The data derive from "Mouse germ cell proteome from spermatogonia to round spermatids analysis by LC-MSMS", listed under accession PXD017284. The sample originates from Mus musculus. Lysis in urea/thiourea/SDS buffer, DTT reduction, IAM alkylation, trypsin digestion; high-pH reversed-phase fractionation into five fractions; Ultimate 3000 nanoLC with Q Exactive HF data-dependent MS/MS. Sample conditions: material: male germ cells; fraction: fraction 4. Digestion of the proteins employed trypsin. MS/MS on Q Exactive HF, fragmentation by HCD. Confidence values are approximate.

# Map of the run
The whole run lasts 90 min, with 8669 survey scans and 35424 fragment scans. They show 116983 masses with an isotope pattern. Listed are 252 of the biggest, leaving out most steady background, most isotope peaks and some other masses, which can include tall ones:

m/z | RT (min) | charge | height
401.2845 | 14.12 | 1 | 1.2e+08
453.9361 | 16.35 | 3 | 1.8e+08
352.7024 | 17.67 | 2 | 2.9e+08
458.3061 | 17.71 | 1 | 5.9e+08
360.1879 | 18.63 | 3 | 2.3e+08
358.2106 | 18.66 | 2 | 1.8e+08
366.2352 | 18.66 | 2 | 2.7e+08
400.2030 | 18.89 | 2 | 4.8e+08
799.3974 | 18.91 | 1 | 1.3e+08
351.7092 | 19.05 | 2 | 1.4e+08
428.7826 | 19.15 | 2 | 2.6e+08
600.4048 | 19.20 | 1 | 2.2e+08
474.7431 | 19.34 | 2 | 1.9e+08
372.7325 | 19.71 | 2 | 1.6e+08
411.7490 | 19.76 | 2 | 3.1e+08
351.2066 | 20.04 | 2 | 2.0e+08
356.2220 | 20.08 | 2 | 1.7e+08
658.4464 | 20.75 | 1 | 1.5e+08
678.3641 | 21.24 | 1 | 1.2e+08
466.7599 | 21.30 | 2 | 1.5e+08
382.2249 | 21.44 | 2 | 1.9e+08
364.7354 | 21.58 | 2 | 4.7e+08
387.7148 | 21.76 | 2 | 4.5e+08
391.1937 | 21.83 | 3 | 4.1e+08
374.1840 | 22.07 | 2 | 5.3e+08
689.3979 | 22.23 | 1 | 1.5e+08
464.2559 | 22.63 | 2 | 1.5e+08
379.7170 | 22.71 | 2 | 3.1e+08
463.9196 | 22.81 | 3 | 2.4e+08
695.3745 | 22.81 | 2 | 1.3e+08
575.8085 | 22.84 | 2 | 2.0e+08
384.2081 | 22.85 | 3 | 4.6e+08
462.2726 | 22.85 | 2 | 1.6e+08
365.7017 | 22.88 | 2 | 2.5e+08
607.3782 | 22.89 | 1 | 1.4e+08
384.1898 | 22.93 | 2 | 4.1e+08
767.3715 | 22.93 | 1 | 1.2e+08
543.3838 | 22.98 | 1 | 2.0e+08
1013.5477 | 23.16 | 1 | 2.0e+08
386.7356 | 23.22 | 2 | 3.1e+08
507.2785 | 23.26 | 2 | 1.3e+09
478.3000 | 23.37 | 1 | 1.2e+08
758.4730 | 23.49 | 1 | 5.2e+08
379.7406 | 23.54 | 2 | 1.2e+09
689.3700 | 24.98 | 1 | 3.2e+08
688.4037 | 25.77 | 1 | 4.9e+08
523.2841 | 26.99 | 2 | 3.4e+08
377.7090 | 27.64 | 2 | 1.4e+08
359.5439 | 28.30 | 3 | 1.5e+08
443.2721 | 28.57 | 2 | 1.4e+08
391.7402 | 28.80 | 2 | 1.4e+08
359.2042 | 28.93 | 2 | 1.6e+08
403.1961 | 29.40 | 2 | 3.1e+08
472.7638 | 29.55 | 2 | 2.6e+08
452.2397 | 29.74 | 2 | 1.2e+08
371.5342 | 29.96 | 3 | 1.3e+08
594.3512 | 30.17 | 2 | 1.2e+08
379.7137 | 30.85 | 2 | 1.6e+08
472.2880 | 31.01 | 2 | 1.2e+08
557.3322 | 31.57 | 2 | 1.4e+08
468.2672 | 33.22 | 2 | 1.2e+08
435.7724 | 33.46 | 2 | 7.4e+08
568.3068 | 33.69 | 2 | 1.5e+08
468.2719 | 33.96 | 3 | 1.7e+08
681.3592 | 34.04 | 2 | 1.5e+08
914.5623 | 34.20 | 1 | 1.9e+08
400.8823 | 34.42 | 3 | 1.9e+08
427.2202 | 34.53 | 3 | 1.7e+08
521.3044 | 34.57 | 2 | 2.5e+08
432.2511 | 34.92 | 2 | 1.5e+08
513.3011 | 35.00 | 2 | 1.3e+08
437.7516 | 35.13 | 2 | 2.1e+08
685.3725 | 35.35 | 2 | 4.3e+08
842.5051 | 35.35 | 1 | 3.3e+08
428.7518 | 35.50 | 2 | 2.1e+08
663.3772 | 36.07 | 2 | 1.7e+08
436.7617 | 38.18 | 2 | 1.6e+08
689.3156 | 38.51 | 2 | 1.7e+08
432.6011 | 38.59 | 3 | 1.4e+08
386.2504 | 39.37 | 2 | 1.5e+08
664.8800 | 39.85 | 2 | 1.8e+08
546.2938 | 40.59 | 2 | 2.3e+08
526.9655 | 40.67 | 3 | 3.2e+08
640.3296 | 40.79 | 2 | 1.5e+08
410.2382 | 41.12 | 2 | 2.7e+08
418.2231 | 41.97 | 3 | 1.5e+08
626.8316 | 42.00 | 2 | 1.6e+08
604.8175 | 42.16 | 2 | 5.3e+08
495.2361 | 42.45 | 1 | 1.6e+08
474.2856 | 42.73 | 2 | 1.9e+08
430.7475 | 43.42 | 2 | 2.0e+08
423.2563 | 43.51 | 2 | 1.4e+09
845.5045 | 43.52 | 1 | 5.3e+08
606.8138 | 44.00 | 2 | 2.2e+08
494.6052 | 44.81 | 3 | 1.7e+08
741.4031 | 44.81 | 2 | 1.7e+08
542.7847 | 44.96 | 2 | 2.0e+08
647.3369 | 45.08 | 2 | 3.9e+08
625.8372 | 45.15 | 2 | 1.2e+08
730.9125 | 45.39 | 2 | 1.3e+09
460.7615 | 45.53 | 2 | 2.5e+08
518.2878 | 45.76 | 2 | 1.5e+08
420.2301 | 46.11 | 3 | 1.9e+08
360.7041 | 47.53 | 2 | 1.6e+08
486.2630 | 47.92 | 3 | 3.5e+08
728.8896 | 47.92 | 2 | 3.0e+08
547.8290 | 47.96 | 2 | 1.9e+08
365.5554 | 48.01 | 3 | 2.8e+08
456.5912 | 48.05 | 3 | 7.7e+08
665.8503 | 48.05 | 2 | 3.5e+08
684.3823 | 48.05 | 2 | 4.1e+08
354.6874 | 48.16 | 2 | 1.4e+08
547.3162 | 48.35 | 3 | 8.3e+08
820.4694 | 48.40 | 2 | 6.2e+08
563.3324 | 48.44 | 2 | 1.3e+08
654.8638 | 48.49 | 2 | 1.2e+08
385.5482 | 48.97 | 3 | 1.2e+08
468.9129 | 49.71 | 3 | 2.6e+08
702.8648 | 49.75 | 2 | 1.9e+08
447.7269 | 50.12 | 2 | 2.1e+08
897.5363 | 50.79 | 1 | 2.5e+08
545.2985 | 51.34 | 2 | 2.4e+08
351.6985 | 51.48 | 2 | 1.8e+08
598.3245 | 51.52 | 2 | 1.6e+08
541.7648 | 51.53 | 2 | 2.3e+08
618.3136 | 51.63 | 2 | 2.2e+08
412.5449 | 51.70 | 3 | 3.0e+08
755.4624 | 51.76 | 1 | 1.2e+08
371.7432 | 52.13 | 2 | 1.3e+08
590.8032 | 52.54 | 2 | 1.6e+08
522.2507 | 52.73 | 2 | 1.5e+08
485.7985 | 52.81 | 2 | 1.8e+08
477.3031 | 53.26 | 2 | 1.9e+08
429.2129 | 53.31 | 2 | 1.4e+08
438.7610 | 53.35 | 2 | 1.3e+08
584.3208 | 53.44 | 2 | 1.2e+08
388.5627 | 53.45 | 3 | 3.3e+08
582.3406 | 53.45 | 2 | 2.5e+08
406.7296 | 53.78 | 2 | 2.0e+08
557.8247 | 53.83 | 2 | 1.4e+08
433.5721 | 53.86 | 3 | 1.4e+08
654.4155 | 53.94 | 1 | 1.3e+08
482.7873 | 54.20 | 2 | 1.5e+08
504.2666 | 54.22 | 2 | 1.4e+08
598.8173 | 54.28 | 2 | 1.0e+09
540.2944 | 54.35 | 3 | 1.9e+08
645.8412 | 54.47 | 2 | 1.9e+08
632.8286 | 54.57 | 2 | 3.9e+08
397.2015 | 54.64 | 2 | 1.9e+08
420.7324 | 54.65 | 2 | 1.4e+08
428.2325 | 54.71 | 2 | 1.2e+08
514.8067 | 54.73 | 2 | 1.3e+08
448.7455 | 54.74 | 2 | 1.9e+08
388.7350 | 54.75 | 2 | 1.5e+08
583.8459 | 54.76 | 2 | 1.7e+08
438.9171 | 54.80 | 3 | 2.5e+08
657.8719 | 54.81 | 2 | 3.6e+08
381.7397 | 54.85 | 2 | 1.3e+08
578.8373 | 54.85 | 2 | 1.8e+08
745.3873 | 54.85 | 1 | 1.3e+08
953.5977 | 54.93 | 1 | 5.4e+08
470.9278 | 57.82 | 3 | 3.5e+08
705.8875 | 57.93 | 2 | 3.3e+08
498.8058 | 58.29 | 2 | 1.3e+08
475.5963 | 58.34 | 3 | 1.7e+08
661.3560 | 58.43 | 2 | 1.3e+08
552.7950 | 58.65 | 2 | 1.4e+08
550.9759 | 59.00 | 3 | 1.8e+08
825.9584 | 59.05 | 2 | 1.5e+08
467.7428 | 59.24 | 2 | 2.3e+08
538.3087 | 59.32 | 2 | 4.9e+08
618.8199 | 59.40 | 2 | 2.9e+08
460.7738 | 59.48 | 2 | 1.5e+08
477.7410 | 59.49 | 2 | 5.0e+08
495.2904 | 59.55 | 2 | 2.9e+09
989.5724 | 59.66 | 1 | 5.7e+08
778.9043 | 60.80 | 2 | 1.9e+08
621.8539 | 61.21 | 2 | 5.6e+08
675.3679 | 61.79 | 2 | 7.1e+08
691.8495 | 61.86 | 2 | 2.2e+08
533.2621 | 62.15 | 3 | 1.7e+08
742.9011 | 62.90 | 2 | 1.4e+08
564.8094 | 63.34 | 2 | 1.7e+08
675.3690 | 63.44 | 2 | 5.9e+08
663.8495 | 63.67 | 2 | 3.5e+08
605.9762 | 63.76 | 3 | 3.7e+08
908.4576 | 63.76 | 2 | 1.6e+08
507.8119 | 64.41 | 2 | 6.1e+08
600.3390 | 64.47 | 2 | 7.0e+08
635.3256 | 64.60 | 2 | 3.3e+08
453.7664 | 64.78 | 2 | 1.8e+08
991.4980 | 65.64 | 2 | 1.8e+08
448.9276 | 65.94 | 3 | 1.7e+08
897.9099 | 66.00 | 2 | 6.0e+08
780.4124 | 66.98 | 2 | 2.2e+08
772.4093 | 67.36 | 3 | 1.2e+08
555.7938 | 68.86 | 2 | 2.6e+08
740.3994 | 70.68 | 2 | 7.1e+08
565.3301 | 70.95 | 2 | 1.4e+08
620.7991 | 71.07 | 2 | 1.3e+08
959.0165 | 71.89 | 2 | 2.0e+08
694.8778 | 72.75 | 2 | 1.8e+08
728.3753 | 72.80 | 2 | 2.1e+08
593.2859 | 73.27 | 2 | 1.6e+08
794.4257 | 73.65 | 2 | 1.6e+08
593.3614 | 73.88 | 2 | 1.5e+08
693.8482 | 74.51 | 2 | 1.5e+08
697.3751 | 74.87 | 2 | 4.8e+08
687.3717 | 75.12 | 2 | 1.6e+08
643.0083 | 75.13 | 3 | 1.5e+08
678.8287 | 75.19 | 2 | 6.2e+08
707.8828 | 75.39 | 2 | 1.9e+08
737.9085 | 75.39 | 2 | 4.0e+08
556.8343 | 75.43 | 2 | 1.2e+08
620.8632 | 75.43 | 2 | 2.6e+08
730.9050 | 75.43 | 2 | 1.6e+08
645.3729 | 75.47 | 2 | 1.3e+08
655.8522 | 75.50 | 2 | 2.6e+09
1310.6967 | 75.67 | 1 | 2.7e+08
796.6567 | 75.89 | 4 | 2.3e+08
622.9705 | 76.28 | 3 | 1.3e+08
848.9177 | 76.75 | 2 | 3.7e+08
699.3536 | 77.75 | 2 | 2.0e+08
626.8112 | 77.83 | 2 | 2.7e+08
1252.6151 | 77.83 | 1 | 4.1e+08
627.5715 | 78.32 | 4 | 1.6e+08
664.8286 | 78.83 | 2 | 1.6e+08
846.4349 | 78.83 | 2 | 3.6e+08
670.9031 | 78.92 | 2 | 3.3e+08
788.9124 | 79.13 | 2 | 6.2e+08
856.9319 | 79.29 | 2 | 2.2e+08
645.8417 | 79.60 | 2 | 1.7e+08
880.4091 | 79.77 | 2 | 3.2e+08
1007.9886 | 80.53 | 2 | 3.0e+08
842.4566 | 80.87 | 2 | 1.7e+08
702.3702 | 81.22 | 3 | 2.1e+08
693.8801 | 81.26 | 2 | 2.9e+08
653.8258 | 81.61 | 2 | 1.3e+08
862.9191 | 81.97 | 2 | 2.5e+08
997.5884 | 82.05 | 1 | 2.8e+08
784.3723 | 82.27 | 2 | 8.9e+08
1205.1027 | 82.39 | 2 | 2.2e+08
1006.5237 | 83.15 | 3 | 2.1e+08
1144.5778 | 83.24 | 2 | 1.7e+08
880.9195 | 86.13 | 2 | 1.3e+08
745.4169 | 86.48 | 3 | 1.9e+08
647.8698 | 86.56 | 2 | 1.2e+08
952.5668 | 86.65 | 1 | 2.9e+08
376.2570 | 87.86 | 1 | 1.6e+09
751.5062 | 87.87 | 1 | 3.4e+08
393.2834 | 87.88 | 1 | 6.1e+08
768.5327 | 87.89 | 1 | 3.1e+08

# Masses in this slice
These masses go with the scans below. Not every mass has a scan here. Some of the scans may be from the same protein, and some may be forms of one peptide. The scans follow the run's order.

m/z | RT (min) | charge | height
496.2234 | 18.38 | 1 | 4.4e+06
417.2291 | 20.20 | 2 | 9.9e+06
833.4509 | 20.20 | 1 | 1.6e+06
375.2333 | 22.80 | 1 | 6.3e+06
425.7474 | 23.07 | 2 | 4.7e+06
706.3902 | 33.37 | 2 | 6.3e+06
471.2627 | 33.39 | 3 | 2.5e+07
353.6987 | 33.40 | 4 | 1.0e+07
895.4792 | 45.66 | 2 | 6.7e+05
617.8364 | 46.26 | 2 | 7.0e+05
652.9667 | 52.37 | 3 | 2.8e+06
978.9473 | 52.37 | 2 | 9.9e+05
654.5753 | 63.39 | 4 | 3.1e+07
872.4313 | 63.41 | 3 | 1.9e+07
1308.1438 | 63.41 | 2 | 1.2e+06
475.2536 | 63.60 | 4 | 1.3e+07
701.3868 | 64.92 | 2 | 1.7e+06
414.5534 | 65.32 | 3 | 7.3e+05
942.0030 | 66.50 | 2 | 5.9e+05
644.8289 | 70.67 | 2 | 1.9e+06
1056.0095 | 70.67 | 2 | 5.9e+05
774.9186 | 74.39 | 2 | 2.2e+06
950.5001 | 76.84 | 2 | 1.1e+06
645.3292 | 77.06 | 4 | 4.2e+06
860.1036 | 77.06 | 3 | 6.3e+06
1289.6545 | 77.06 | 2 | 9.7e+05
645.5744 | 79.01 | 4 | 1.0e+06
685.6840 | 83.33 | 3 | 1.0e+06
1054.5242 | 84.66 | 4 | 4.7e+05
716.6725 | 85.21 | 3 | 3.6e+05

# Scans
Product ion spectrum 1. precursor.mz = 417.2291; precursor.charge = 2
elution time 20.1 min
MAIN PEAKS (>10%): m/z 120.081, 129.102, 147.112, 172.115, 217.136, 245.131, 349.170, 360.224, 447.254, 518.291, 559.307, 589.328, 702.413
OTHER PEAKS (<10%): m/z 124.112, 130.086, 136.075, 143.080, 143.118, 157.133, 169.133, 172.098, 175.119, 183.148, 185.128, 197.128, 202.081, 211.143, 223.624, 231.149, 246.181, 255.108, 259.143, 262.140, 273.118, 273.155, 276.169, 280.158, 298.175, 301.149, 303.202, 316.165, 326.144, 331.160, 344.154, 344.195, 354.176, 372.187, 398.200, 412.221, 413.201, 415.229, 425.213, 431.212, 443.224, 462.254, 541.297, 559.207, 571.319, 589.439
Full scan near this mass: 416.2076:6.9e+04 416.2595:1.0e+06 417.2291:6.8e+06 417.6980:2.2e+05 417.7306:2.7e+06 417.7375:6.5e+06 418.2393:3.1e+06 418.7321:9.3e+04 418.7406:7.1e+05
Best hit: MLAASGGVK - very strong
Protein: Serine/threonine-protein kinase TBK1 (Tbk1, Q9WUN2)
Fragment ions: 129.10 y(1)-H2O, 130.09 y(1)-NH3, 143.08 int AA, 147.11 y(1), 157.13 int LA-CO, 185.13 int LA, 202.08 int SGG, 217.14 a(2), 245.13 b(2), 246.18 y(2), 273.12 int ASGG, 301.15 int SGGV, 303.20 y(3), 316.17 b(3), 360.22 y(4), 447.25 y(5), 518.29 y(6), 571.32 y(7)-H2O, 589.33 y(7), 702.41 y(8)

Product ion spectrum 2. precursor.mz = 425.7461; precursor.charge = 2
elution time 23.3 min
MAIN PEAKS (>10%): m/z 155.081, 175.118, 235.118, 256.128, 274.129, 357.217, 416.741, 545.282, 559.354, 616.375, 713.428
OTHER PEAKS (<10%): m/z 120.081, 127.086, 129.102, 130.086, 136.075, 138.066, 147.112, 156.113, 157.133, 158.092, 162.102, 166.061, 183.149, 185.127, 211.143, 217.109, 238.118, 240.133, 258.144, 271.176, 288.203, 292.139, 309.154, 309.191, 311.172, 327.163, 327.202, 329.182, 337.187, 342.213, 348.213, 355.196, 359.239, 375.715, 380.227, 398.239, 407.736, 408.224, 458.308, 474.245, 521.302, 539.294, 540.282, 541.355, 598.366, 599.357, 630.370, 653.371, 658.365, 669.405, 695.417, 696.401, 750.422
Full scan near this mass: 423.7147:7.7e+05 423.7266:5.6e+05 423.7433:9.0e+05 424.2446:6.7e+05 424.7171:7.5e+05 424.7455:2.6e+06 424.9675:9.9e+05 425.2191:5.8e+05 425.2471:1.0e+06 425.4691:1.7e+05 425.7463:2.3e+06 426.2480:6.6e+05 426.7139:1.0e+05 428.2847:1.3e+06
Best hit: HPGTVALR - very strong
Protein: a variant or close relative of Histone H3.2 (H3c2, P84228)
Fragment ions: 127.09 int PG-CO, 155.08 int PG, 157.13 int AL-CO, 158.09 y(1)-NH3, 175.12 y(1), 185.13 int AL, 217.11 b(2)-H2O, 235.12 b(2), 238.12 int PGT-H2O, 240.13 int GTV-H2O, 256.13 int PGT, 258.14 int GTV, 271.18 y(2)-NH3, 274.13 b(3)-H2O, 288.20 y(2), 292.14 b(3), 329.18 int GTVA, 342.21 y(3)-NH3, 348.21 y(7)-H2O++, 355.20 int PGTV, 357.22 y(7)++, 359.24 y(3), 416.74 parent-H2O++, 458.31 y(4), 474.25 b(5)-H2O, 545.28 b(6)-H2O, 559.35 y(5), 598.37 y(6)-H2O, 616.38 y(6), 658.37 b(7)-H2O, 695.42 y(7)-H2O, 696.40 y(7)-NH3, 713.43 y(7)

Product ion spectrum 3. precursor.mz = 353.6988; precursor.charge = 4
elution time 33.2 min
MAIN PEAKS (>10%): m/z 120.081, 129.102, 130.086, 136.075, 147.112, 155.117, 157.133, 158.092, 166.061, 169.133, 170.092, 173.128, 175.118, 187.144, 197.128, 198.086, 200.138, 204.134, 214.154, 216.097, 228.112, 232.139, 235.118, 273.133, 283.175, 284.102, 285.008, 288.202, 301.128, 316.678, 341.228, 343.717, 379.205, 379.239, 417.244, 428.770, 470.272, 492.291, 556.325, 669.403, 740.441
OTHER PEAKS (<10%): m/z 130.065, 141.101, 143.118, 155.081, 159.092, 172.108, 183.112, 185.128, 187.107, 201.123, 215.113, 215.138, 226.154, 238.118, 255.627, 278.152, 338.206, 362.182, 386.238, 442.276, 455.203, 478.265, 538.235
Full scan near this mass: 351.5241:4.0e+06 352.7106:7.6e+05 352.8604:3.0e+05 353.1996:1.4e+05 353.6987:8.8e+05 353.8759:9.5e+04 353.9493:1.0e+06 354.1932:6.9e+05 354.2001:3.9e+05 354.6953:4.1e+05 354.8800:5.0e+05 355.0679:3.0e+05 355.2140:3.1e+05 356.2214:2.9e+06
Best hit: YHPGTVALREIR - very strong
Protein: a variant or close relative of Histone H3.2 (H3c2, P84228)
Fragment ions: 136.08 immonium Y, 155.08 int PG, 157.13 int AL-CO, 158.09 y(1)-NH3, 173.13 int TV-CO, 175.12 y(1), 183.11 int TV-H2O, 185.13 int AL, 201.12 int TV, 235.12 int HP, 273.13 a(2), 288.20 y(2), 301.13 b(2), 341.23 int ALR, 343.72 y(5)++, 379.24 y(6)++, 417.24 y(3), 428.77 y(7)++, 455.20 b(4), 470.27 int ALRE, 538.24 b(5)-H2O, 556.33 y(10)++, 669.40 y(5)-NH3, 740.44 y(6)-NH3

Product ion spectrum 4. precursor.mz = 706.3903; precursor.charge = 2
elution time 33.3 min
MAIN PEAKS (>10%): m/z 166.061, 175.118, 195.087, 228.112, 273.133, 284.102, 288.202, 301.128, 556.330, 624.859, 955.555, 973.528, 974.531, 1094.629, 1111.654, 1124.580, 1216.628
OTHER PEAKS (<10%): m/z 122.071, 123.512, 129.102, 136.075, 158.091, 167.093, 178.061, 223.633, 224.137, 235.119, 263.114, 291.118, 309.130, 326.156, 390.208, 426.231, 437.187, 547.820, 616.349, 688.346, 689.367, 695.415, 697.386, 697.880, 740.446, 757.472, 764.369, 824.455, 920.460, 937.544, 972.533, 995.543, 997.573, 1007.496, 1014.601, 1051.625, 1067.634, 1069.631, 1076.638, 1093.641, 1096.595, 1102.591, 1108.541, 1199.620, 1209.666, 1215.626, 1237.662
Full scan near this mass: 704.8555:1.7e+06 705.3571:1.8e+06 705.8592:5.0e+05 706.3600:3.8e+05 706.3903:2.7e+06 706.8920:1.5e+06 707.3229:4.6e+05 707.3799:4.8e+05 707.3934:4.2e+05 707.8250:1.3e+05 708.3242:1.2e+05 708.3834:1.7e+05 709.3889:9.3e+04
Same neutral mass as scan 3, at another charge and at about the same time. Recurring here: that scan's b(2), y(1), y(2) and y(10)++.
Best hit: YHPGTVALREIR - very strong
Protein: a variant or close relative of Histone H3.2 (H3c2, P84228)
Fragment ions: 136.08 immonium Y, 158.09 y(1)-NH3, 175.12 y(1), 235.12 int HP, 273.13 a(2), 288.20 y(2), 301.13 b(2), 426.23 int PGTVA, 437.19 b(4)-H2O, 547.82 y(10)-NH3++, 556.33 y(10)++, 616.35 y(11)-NH3++, 624.86 y(11)++, 697.39 parent-H2O++, 697.88 parent-NH3++, 757.47 y(6), 995.54 b(9), 997.57 y(9)-NH3, 1014.60 y(9), 1093.64 y(10)-H2O, 1094.63 y(10)-NH3, 1111.65 y(10), 1124.58 b(10), 1209.67 a(11), 1237.66 b(11)
Likely co-fragmented peptide: SAM(+15.99)TSGVQSVMGSR, charge 2, m/z 707.32; its peaks: 764.37 y(7), 920.46 y(9), 1007.50 y(10), 1108.54 y(11)

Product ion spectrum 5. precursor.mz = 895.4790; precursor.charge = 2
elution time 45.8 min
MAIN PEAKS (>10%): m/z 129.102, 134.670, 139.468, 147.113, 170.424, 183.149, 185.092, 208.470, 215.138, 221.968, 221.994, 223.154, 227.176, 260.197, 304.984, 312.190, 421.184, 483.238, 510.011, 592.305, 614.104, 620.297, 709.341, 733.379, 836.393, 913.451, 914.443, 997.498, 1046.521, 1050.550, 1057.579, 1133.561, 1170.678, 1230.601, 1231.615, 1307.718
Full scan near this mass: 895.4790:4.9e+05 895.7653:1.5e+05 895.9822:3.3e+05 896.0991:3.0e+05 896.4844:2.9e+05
Best hit: TLMHHIPEQTTQLLK - very strong
Protein: Vacuolar protein sorting-associated protein 11 homolog (Vps11, Q91W86)
Fragment ions: 129.10 y(1)-H2O, 147.11 y(1), 215.14 b(2), 227.18 int LL, 260.20 y(2), 483.24 b(4), 592.31 a(5), 620.30 b(5), 709.34 b(12)++, 733.38 b(6), 1057.58 y(9), 1170.68 y(10), 1307.72 y(11)

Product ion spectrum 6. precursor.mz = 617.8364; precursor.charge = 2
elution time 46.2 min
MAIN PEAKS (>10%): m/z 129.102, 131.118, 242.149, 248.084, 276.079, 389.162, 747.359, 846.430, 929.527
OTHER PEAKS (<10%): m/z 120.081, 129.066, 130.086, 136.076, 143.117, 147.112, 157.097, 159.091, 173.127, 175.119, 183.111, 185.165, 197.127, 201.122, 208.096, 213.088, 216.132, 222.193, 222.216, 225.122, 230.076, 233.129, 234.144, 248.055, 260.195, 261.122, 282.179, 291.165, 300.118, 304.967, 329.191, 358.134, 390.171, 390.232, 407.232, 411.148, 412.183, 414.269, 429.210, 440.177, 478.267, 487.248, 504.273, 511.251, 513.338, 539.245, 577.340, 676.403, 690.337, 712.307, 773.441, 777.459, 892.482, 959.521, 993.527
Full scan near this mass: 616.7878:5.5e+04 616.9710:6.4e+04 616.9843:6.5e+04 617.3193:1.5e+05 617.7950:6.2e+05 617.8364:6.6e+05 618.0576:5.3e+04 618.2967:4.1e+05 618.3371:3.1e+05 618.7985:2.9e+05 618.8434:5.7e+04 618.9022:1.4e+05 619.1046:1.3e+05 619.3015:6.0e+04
Best hit: IQTDTVVAM(+15.99)LK - strong
Protein: Porphobilinogen deaminase (Hmbs, P22907)
Fragment ions: 129.10 y(1)-H2O, 130.09 y(1)-NH3, 147.11 y(1), 225.12 b(2)-NH3, 242.15 b(2), 260.20 y(2), 407.23 y(3), 414.27 y(4)-CH4SO, 478.27 y(4), 513.34 y(5)-CH4SO, 577.34 y(5), 676.40 y(6), 777.46 y(7), 892.48 y(8), 929.53 y(9)-CH4SO, 993.53 y(9)

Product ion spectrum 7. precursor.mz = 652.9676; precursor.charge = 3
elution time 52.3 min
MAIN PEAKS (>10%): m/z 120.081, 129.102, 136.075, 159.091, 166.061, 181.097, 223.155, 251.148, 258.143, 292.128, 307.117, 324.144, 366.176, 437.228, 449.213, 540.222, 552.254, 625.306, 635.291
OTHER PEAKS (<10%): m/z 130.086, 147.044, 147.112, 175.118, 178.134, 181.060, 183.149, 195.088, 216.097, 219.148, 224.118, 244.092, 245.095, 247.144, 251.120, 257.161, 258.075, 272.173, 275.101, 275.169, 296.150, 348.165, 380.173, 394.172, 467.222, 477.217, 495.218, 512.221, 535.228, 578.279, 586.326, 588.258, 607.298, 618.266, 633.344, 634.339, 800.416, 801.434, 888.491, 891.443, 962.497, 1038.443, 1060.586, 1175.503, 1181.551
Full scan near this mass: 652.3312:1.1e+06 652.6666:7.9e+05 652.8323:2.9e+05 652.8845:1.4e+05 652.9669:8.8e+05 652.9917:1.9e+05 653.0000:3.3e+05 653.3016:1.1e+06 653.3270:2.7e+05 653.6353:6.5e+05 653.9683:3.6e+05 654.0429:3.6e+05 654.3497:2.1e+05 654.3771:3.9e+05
Best hit: YQVFMLHSNMQTSDQK - strong
Protein: 3'-5' RNA helicase YTHDC2 (Ythdc2, B2RR83)
Fragment ions: 120.08 immonium F, 129.10 y(1)-H2O, 130.09 y(1)-NH3, 136.08 immonium Y, 147.11 y(1), 257.16 y(2)-H2O, 258.14 y(2)-NH3, 275.10 b(2)-NH3, 275.17 y(2), 292.13 b(2), 552.25 b(9)-NH3++, 578.28 y(5), 588.26 y(10)++, 1038.44 y(9), 1175.50 y(10)

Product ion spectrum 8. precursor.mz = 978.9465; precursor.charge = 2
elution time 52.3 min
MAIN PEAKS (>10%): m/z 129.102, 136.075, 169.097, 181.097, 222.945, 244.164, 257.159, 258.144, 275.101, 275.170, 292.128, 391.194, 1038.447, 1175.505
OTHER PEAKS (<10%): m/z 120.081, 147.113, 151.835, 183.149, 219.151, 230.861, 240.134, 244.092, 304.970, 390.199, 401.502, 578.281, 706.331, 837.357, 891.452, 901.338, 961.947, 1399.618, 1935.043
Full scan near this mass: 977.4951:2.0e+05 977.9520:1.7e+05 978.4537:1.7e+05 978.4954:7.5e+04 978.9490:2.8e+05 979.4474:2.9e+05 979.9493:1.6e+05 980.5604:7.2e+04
The same neutral mass as scan 7, at another charge and at about the same time. Shared peaks include scan 7's b(2), y(1), y(2), y(5), y(9) and y(10).
Best hit: YQVFMLHSNMQTSDQK - very strong
Protein: 3'-5' RNA helicase YTHDC2 (Ythdc2, B2RR83)
Fragment ions: 120.08 immonium F, 129.10 y(1)-H2O, 136.08 immonium Y, 147.11 y(1), 244.09 int DQ, 257.16 y(2)-H2O, 258.14 y(2)-NH3, 275.10 b(2)-NH3, 275.17 y(2), 292.13 b(2), 390.20 y(3), 391.19 b(3), 578.28 y(5), 706.33 y(6), 1038.45 y(9), 1175.51 y(10)

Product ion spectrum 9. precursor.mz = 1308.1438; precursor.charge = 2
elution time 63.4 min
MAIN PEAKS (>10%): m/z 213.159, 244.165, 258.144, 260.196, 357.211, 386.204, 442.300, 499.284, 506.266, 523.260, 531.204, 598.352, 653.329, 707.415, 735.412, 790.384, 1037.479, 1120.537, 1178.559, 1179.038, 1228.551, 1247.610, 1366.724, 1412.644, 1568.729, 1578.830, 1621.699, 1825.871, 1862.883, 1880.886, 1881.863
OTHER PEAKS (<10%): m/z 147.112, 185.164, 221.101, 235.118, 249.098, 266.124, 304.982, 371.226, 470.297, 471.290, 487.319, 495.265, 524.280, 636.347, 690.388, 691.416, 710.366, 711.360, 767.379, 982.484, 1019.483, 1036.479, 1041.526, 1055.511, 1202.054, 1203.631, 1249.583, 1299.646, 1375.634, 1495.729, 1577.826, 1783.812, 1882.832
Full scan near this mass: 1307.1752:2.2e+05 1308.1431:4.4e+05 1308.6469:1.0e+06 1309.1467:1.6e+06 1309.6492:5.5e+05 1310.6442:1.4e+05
Best hit: LVSGIQHPGSAGVYETTQHFMDIK - very strong
Protein: Protein ERGIC-53 (Lman1, Q9D0F3)
Fragment ions: 147.11 y(1), 185.16 a(2), 213.16 b(2), 235.12 int HP, 258.14 int SGI, 260.20 y(2), 266.12 int QH, 357.21 b(4), 386.20 int SGIQ, 442.30 a(5), 470.30 b(5), 506.27 y(4), 598.35 b(6), 653.33 y(5), 707.42 a(7), 735.41 b(7), 790.38 y(6), 1019.48 y(8), 1055.51 b(20)++, 1120.54 y(9), 1178.56 b(22)++, 1202.05 y(22)++, 1203.63 b(13), 1249.58 y(10), 1299.65 parent-NH3++, 1366.72 b(14), 1412.64 y(11), 1495.73 b(15), 1568.73 y(13), 1783.81 y(16), 1825.87 b(18), 1862.88 y(17)-H2O, 1880.89 y(17)

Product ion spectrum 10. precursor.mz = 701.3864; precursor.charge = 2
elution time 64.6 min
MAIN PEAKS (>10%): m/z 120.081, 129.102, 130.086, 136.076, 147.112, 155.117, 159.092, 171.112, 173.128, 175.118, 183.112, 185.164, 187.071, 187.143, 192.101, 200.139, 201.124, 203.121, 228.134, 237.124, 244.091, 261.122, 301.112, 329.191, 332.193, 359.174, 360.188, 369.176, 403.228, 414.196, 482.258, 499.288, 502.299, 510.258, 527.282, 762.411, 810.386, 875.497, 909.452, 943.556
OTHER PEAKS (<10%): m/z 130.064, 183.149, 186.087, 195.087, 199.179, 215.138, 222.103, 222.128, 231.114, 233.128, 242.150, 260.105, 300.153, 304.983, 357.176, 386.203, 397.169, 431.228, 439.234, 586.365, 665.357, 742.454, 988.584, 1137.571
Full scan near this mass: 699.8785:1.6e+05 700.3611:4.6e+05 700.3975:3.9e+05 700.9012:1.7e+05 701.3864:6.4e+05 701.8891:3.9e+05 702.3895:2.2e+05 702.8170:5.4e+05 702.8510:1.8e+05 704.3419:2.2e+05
Best hit: LGENIIPYVAGGAK - very strong
Protein: tRNA (32-2'-O)-methyltransferase regulator THADA (Thada, A8C756)
Fragment ions: 129.10 y(1)-H2O, 130.09 y(1)-NH3, 136.08 immonium Y, 147.11 y(1), 171.11 b(2), 186.09 int AGG, 200.14 y(2)-H2O, 201.12 y(2)-NH3, 228.13 int VAG, 300.15 b(3), 301.11 int GEN, 332.19 y(4), 357.18 int ENI, 360.19 int PYV, 386.20 y(5)-NH3, 397.17 b(4)-NH3, 403.23 y(5), 414.20 b(4), 431.23 int PYVA, 499.29 a(5), 502.30 y(6), 510.26 b(5)-NH3, 527.28 b(5), 665.36 y(7), 762.41 y(8), 875.50 y(9), 988.58 y(10)

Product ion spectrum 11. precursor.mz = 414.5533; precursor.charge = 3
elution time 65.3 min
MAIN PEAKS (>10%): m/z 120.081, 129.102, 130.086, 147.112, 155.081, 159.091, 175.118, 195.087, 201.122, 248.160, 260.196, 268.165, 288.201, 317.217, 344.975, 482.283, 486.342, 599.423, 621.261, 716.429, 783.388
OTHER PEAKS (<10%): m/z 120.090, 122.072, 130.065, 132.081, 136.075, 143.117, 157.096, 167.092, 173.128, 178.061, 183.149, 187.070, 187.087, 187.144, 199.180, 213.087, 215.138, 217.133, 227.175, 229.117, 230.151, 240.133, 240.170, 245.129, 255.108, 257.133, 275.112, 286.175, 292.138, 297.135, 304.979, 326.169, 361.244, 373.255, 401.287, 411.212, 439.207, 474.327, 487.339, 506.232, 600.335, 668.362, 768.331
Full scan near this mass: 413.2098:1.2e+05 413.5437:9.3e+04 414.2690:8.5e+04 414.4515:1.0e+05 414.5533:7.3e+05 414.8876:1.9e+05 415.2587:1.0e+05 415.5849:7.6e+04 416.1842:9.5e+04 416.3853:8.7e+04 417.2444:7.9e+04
Best hit: DRFSDFLLTK - very strong
Protein: 3'-5' RNA helicase YTHDC2 (Ythdc2, B2RR83)
Fragment ions: 120.08 immonium F, 129.10 y(1)-H2O, 130.09 y(1)-NH3, 147.11 y(1), 230.15 y(2)-H2O, 248.16 y(2), 255.11 b(2)-NH3, 361.24 y(3), 474.33 y(4), 506.23 b(4), 621.26 b(5), 768.33 b(6)
Likely co-fragmented peptide: GHPFFEGVDWGHIR, charge 4, m/z 414.20; its peaks: 175.12 y(1), 195.09 b(2), 288.20 y(2), 292.14 b(3), 439.21 b(4), 482.28 y(4), 668.36 y(5), 783.39 y(6)

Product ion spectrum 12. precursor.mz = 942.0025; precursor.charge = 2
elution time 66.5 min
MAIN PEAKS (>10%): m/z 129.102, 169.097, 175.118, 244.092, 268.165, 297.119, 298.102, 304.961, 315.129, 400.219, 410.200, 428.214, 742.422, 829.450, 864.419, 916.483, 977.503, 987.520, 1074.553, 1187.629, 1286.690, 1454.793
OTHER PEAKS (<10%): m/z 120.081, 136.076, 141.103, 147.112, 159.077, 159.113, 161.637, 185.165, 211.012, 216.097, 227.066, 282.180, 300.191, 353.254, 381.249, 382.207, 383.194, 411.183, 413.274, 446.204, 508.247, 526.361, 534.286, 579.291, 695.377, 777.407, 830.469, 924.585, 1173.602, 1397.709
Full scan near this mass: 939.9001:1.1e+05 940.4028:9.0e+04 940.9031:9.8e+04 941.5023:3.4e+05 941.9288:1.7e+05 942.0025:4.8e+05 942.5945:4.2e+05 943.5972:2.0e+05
Best hit: QDALPAVLSASSPQQLTR picked at isotope +1 - very strong
Protein: tRNA (32-2'-O)-methyltransferase regulator THADA (Thada, A8C756)
Fragment ions: 141.10 int PA-CO, 159.08 int SA, 169.10 int PA, 175.12 y(1), 216.10 a(2), 227.07 b(2)-NH3, 244.09 b(2), 268.17 int PAV, 282.18 int ALP, 297.12 b(3)-H2O, 298.10 b(3)-NH3, 300.19 int VLS, 315.13 b(3), 381.25 int LPAV, 400.22 a(4), 410.20 b(4)-H2O, 411.18 b(4)-NH3, 428.21 b(4), 695.38 b(7), 742.42 y(6), 829.45 y(7), 916.48 y(8), 987.52 y(9), 1074.55 y(10), 1187.63 y(11), 1286.69 y(12), 1454.79 y(14)

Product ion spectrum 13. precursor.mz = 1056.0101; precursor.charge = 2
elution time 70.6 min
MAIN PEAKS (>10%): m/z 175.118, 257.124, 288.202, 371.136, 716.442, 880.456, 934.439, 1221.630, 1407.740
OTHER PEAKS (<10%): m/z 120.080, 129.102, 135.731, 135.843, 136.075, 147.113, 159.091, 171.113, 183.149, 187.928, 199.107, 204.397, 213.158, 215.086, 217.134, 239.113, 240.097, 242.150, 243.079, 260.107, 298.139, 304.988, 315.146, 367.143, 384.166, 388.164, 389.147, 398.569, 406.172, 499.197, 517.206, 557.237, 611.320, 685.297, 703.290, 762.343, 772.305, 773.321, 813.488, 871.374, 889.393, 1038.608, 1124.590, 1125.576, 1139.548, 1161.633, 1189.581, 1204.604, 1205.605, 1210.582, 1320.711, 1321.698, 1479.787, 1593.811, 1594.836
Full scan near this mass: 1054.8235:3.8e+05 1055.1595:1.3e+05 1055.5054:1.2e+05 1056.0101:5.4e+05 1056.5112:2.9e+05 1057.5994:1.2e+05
Best hit: EMQQWSVPPFPVSGHDIR picked at isotope +1 - very strong
Protein: CCA tRNA nucleotidyltransferase 1, mitochondrial (Trnt1, Q8K1J6)
Fragment ions: 120.08 immonium F, 159.09 immonium W, 175.12 y(1), 243.08 b(2)-H2O, 257.12 int QQ, 260.11 int MQ, 288.20 y(2), 315.15 int QW, 371.14 b(3)-H2O, 388.16 int MQQ, 389.15 b(3), 499.20 b(4)-H2O, 517.21 b(4), 611.32 y(11)++, 703.29 b(5), 772.31 b(6)-H2O, 871.37 b(7)-H2O, 880.46 y(8), 889.39 b(7), 1124.59 y(10), 1204.60 y(11)-NH3, 1205.61 y(11)-NH3 isotope, 1221.63 y(11), 1320.71 y(12), 1407.74 y(13), 1593.81 y(14)

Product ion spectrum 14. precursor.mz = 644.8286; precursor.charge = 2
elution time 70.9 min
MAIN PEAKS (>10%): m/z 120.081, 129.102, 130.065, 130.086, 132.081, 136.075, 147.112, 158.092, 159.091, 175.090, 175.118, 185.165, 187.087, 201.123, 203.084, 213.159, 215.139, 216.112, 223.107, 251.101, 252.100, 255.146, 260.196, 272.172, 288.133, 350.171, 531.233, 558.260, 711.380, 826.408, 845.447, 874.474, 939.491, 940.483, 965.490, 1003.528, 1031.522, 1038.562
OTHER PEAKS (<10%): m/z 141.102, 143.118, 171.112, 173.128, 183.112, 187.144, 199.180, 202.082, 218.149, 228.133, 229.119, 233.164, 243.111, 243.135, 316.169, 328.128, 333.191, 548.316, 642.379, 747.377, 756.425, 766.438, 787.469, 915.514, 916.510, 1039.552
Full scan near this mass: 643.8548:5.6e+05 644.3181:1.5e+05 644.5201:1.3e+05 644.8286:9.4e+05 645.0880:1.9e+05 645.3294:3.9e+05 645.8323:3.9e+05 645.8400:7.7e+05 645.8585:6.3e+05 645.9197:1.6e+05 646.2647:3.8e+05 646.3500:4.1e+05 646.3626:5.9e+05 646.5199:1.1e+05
Best hit: SYVIDYYLPR - very strong
Protein: tRNA (32-2'-O)-methyltransferase regulator THADA (Thada, A8C756)
Fragment ions: 136.08 immonium Y, 158.09 y(1)-NH3, 175.12 y(1), 223.11 a(2), 251.10 b(2), 255.15 y(2)-NH3, 272.17 y(2), 350.17 b(3), 548.32 y(4), 711.38 y(5), 826.41 y(6), 939.49 y(7), 1038.56 y(8)

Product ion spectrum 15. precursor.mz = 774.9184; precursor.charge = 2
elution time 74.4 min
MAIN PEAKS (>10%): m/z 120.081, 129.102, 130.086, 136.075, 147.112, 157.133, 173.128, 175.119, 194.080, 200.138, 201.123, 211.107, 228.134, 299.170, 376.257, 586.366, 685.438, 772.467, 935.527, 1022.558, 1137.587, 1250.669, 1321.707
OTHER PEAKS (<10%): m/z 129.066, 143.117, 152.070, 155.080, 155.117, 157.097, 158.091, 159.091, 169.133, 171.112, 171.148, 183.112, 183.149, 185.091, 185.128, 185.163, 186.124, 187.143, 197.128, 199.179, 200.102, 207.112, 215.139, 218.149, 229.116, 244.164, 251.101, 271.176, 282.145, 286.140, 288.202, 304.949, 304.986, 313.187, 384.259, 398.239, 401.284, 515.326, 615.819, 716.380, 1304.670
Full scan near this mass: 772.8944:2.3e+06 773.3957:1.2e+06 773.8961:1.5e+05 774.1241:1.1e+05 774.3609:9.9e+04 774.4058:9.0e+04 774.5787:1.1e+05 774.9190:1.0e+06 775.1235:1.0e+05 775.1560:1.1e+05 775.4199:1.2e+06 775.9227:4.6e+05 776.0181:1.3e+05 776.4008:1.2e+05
Best hit: VQALDSYSVANLIR - very strong
Protein: NADPH-dependent diflavin oxidoreductase 1 (Ndor1, A2AI05)
Fragment ions: 136.08 immonium Y, 143.12 int VA-CO, 157.13 int AL-CO, 158.09 y(1)-NH3, 171.11 int VA, 175.12 y(1), 185.13 int AL, 200.10 int QA, 200.14 a(2), 201.12 int LD-CO, 211.11 b(2)-NH3, 228.13 b(2), 229.12 int LD, 251.10 int SY, 271.18 a(3), 282.15 b(3)-NH3, 288.20 y(2), 299.17 b(3), 313.19 int QAL, 384.26 y(3)-NH3, 398.24 int VANL, 401.28 y(3), 515.33 y(4), 586.37 y(5), 685.44 y(6), 716.38 y(13)-H2O++, 772.47 y(7), 935.53 y(8), 1022.56 y(9), 1137.59 y(10), 1250.67 y(11), 1304.67 y(12)-NH3, 1321.71 y(12)

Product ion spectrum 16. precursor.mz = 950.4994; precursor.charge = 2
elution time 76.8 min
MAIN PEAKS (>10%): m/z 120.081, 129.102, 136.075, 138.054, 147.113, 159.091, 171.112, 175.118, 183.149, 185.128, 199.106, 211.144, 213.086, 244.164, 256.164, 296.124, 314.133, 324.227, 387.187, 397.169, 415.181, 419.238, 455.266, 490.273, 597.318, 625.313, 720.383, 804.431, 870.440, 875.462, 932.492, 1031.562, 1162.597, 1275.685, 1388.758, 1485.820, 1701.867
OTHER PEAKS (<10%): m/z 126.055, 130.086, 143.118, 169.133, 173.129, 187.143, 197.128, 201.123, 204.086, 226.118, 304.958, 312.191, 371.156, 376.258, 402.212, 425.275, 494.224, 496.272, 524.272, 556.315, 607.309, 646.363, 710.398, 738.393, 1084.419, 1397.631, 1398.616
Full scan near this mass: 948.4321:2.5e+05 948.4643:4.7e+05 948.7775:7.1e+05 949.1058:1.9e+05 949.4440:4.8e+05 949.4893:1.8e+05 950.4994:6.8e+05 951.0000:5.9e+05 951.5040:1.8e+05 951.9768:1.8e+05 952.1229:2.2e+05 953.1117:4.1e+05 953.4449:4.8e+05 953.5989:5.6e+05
Best hit: TPDTPIIMVGAGTGVAPFR - very strong
Protein: NADPH-dependent diflavin oxidoreductase 1 (Ndor1, A2AI05)
Fragment ions: 120.08 immonium F, 171.11 a(2), 175.12 y(1), 183.15 int PI-CO, 199.11 b(2), 211.14 int PI, 213.09 int PD, 296.12 b(3)-H2O, 312.19 int TPI, 314.13 b(3), 324.23 int PII, 387.19 a(4), 397.17 b(4)-H2O, 402.21 y(3)-NH3, 415.18 b(4), 419.24 y(3), 425.28 int TPII, 455.27 int PIIM, 490.27 y(4), 494.22 b(5)-H2O, 524.27 int PDTPI, 597.32 a(6), 607.31 b(6)-H2O, 625.31 b(6), 646.36 y(6), 720.38 b(7)-H2O, 738.39 b(7), 804.43 y(8), 875.46 y(9), 932.49 y(10), 1031.56 y(11), 1162.60 y(12), 1275.69 y(13), 1388.76 y(14), 1485.82 y(15), 1701.87 y(17)

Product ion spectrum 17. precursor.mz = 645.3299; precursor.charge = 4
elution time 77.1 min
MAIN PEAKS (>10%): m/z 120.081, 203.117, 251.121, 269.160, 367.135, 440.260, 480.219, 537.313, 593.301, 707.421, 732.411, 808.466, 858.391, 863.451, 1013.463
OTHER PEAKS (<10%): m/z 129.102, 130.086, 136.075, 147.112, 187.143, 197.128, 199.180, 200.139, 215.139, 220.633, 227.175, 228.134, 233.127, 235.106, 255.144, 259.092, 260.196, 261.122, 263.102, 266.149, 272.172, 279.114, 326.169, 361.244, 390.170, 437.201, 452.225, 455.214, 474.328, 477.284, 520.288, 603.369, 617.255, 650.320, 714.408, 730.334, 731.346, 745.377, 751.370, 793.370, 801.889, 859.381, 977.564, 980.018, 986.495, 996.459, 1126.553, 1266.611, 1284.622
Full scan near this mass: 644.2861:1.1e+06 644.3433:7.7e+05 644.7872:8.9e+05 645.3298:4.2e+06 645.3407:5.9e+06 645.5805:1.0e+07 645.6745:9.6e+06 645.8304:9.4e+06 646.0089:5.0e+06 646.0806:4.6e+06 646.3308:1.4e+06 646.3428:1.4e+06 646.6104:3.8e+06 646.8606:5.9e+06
Best hit: FMNSHLQKPYEINLMEELTLK - very strong
Protein: Probable ATP-dependent RNA helicase DDX6 (Ddx6, P54823)
Fragment ions: 120.08 immonium F, 129.10 y(1)-H2O, 130.09 y(1)-NH3, 136.08 immonium Y, 147.11 y(1), 251.12 a(2), 260.20 y(2), 279.11 b(2), 361.24 y(3), 452.23 int NSHL, 474.33 y(4), 603.37 y(5), 714.41 y(6)-H2O, 730.33 b(6), 732.41 y(6), 793.37 b(13)-NH3++, 801.89 b(13)++, 858.39 b(7), 863.45 y(7)
Likely co-fragmented peptide: DNHLLGTFDLTGIPPAPR, charge 3, m/z 645.34; its peaks: 272.17 y(2), 367.14 b(3), 440.26 y(4), 480.22 b(4), 537.31 y(5), 593.30 b(5), 650.32 b(6), 707.42 y(7), 751.37 b(7), 808.47 y(8), 1013.46 b(9), 1126.55 b(10), 1284.62 b(12)

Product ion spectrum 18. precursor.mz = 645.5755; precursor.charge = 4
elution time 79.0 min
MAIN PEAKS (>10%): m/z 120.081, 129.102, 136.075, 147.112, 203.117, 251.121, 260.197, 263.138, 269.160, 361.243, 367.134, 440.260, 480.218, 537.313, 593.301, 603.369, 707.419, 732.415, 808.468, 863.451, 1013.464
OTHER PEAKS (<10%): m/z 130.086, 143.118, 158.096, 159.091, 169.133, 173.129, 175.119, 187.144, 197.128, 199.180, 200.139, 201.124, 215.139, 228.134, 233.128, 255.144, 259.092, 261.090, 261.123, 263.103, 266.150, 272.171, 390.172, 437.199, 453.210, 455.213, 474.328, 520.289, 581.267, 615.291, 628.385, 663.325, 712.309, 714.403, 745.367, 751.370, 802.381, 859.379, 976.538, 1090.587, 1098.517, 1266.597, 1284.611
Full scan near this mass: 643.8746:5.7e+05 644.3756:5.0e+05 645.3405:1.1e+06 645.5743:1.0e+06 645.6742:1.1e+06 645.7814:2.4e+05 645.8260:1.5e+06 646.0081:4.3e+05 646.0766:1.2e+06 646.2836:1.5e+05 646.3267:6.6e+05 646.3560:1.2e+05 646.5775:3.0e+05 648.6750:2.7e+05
Compared with scan 17, this peptide measures about 0.98 Da heavier. Shared peaks include that scan's y(1), y(2), y(3), y(4), y(5), y(6) and y(7). Shifted by that mass, divided by the ion's charge: scan 17's b(7) to 859.38, b(13)++ to 802.38.
Best hit: FMN(+0.98)SHLQKPYEINLMEELTLK - strong; else FMNSHLQ(+0.98)KPYEINLMEELTLK - very weak
Too few site-determining ions to place the modification firmly.
Protein: Probable ATP-dependent RNA helicase DDX6 (Ddx6, P54823)
Fragment ions for the first candidate: 120.08 immonium F, 129.10 y(1)-H2O, 130.09 y(1)-NH3, 136.08 immonium Y, 147.11 y(1), 251.12 a(2), 260.20 y(2), 361.24 y(3), 453.21 int N(+0.98)SHL, 474.33 y(4), 603.37 y(5), 615.29 b(10)-H2O++, 714.40 y(6)-H2O, 732.42 y(6), 745.37 b(12)++, 802.38 b(13)++, 859.38 b(7), 863.45 y(7), 976.54 y(8), 1090.59 y(9)

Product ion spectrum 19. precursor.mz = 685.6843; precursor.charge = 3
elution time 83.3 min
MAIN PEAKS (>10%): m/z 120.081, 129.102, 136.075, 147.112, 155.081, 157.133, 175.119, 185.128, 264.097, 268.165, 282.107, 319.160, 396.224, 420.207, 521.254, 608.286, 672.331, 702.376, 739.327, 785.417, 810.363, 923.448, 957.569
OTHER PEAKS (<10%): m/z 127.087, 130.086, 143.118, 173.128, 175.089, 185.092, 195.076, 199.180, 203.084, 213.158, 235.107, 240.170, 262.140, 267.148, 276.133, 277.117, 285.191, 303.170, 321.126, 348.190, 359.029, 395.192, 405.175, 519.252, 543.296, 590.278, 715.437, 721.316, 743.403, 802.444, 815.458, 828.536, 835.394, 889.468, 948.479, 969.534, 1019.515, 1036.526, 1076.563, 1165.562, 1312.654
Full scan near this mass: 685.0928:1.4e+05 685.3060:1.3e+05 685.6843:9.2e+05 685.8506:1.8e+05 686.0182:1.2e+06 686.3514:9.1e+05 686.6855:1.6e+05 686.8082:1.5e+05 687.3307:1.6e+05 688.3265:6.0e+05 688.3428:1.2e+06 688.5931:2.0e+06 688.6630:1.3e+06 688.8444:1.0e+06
Best hit: ALYPGIQFEIIAMSTTGDK - very strong
Protein: Porphobilinogen deaminase (Hmbs, P22907)
Fragment ions: 120.08 immonium F, 127.09 int PG-CO, 129.10 y(1)-H2O, 130.09 y(1)-NH3, 136.08 immonium Y, 147.11 y(1), 155.08 int PG, 157.13 a(2), 175.09 int AM-CO, 185.13 b(2), 203.08 int AM, 262.14 y(2), 268.17 int PGI, 276.13 int QF, 277.12 int FE, 319.16 y(3), 348.19 b(3), 396.22 int PGIQ, 405.18 int QFE, 420.21 y(4), 521.25 y(5), 590.28 y(6)-H2O, 608.29 y(6), 672.33 int PGIQFE, 721.32 y(7)-H2O, 739.33 y(7), 743.40 b(7), 810.36 y(8), 923.45 y(9), 1019.52 b(9), 1036.53 y(10), 1165.56 y(11)

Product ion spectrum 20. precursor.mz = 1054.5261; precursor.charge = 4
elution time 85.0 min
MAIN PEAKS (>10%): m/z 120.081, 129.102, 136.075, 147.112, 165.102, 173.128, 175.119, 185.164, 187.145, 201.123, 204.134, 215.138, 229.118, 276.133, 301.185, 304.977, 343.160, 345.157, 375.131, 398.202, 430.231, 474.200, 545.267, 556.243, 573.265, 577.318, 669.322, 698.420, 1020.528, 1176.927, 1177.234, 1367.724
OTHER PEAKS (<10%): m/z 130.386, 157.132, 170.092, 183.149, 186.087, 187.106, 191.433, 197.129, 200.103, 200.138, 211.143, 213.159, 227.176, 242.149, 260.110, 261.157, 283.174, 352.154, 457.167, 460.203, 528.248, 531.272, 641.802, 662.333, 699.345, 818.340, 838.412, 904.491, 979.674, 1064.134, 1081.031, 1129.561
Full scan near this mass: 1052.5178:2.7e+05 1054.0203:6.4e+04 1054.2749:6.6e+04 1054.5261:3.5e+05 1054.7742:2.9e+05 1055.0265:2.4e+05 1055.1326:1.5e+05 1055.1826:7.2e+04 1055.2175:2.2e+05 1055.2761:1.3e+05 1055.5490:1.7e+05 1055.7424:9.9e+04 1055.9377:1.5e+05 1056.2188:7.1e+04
Best hit: VENMVIPTQGHFGISAATGGLADDHDVLSFLTFQLTEPGK picked at isotope +2 - strong
Protein: Protein ERGIC-53 (Lman1, Q9D0F3)
Fragment ions: 120.08 immonium F, 129.10 y(1)-H2O, 147.11 y(1), 183.15 int IP-CO, 185.16 int VI-CO, 186.09 int QG, 187.11 y(2)-NH3, 187.15 int LT-CO, 197.13 int LT-H2O, 201.12 a(2), 204.13 y(2), 211.14 int IP, 213.16 int VI, 215.14 int LT, 229.12 b(2), 242.15 int QL, 261.16 int FL, 276.13 int FQ, 283.17 y(3)-H2O, 301.19 y(3), 343.16 b(3), 345.16 int NMV, 375.13 int ENM, 430.23 y(4), 457.17 b(4)-NH3, 474.20 b(4), 531.27 y(5), 556.24 b(5)-NH3, 573.27 b(5), 669.32 b(6)-NH3, 1020.53 y(9), 1367.72 y(12)

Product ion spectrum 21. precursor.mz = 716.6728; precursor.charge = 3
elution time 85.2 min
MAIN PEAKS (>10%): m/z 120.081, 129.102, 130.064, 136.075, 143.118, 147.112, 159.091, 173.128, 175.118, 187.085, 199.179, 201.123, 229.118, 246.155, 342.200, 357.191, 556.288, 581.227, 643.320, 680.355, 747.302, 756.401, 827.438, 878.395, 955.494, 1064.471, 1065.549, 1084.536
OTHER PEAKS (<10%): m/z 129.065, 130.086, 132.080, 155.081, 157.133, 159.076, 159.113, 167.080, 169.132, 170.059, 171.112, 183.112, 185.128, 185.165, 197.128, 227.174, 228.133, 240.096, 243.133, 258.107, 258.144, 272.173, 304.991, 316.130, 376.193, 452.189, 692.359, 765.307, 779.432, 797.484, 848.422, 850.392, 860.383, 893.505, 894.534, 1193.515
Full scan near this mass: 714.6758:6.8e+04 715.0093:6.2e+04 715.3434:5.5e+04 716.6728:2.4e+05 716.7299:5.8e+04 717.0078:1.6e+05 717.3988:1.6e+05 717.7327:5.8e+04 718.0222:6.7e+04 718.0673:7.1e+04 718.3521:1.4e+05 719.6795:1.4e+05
Best hit: HGEQEPSLWEQALSYFAR - very strong
Protein: Vacuolar protein sorting-associated protein 11 homolog (Vps11, Q91W86)
Fragment ions: 120.08 immonium F, 136.08 immonium Y, 157.13 int AL-CO, 159.09 immonium W, 173.13 int SL-CO, 175.12 y(1), 183.11 int SL-H2O, 185.13 int AL, 201.12 int SL, 240.10 int EQ-H2O, 246.16 y(2), 258.11 int EQ, 316.13 int WE, 376.19 y(3)-NH3, 452.19 b(4), 556.29 y(4), 581.23 b(5), 643.32 y(5), 692.36 y(11)++, 747.30 b(7)-H2O, 756.40 y(6), 765.31 b(7), 827.44 y(7), 860.38 b(8)-H2O, 878.40 b(8), 955.49 y(8), 1064.47 b(9), 1084.54 y(9), 1193.52 b(10)

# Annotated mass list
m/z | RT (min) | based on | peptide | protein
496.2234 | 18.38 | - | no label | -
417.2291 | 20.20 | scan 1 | MLAASGGVK | Tbk1
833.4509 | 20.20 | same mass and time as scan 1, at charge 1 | MLAASGGVK | Tbk1
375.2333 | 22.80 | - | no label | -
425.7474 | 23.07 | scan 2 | HPGTVALR | a variant or close relative of H3c2
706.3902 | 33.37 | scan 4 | YHPGTVALREIR | a variant or close relative of H3c2
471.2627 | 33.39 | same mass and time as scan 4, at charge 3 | YHPGTVALREIR | a variant or close relative of H3c2
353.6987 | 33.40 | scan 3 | YHPGTVALREIR | a variant or close relative of H3c2
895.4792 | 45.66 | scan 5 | TLMHHIPEQTTQLLK | Vps11
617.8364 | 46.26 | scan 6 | IQTDTVVAM(+15.99)LK | Hmbs
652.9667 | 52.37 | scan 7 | YQVFMLHSNMQTSDQK | Ythdc2
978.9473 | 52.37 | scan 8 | YQVFMLHSNMQTSDQK | Ythdc2
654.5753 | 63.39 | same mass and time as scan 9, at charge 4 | LVSGIQHPGSAGVYETTQHFMDIK | Lman1
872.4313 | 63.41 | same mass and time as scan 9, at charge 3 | LVSGIQHPGSAGVYETTQHFMDIK | Lman1
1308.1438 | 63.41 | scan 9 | LVSGIQHPGSAGVYETTQHFMDIK | Lman1
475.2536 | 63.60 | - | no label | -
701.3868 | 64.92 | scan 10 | LGENIIPYVAGGAK | Thada
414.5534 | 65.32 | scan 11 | DRFSDFLLTK | Ythdc2
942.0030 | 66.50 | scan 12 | QDALPAVLSASSPQQLTR picked at isotope +1 | Thada
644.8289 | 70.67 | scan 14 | SYVIDYYLPR | Thada
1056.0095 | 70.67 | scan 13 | EMQQWSVPPFPVSGHDIR picked at isotope +1 | Trnt1
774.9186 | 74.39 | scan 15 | VQALDSYSVANLIR | Ndor1
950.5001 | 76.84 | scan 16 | TPDTPIIMVGAGTGVAPFR | Ndor1
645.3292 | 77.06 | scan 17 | FMNSHLQKPYEINLMEELTLK | Ddx6
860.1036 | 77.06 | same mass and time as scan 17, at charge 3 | FMNSHLQKPYEINLMEELTLK | Ddx6
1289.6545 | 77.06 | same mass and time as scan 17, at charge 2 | FMNSHLQKPYEINLMEELTLK | Ddx6
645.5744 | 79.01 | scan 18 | FMN(+0.98)SHLQKPYEINLMEELTLK (site uncertain) | Ddx6
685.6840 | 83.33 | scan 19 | ALYPGIQFEIIAMSTTGDK | Hmbs
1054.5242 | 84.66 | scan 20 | VENMVIPTQGHFGISAATGGLADDHDVLSFLTFQLTEPGK picked at isotope +2 | Lman1
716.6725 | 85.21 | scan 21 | HGEQEPSLWEQALSYFAR | Vps11

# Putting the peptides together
- Scans 2, 3 and 4: 2 peptides of Histone H3.2 (H3c2, P84228) or of its close relatives.
- Scans 5 and 21: 2 peptides of Vacuolar protein sorting-associated protein 11 homolog (Vps11, Q91W86). These scans cover residues 551-565 and 712-729 of its 941 residues.
- Scans 6 and 19: 2 peptides of Porphobilinogen deaminase (Hmbs, P22907). These scans cover residues 33-62 of its 361 residues.
- Scans 7, 8 and 11: 2 peptides of 3'-5' RNA helicase YTHDC2 (Ythdc2, B2RR83). These scans cover residues 337-346 and 671-686 of its 1445 residues.
- Scans 9 and 20: 2 peptides of Protein ERGIC-53 (Lman1, Q9D0F3). These scans cover residues 241-280 and 424-447 of its 517 residues.
- Scans 10, 12 and 14: 3 peptides of tRNA (32-2'-O)-methyltransferase regulator THADA (Thada, A8C756). These scans cover residues 543-552, 850-867 and 1214-1227 of its 1938 residues.
- Scans 15 and 16: 2 peptides of NADPH-dependent diflavin oxidoreductase 1 (Ndor1, A2AI05). These scans cover residues 37-50 and 449-467 of its 598 residues.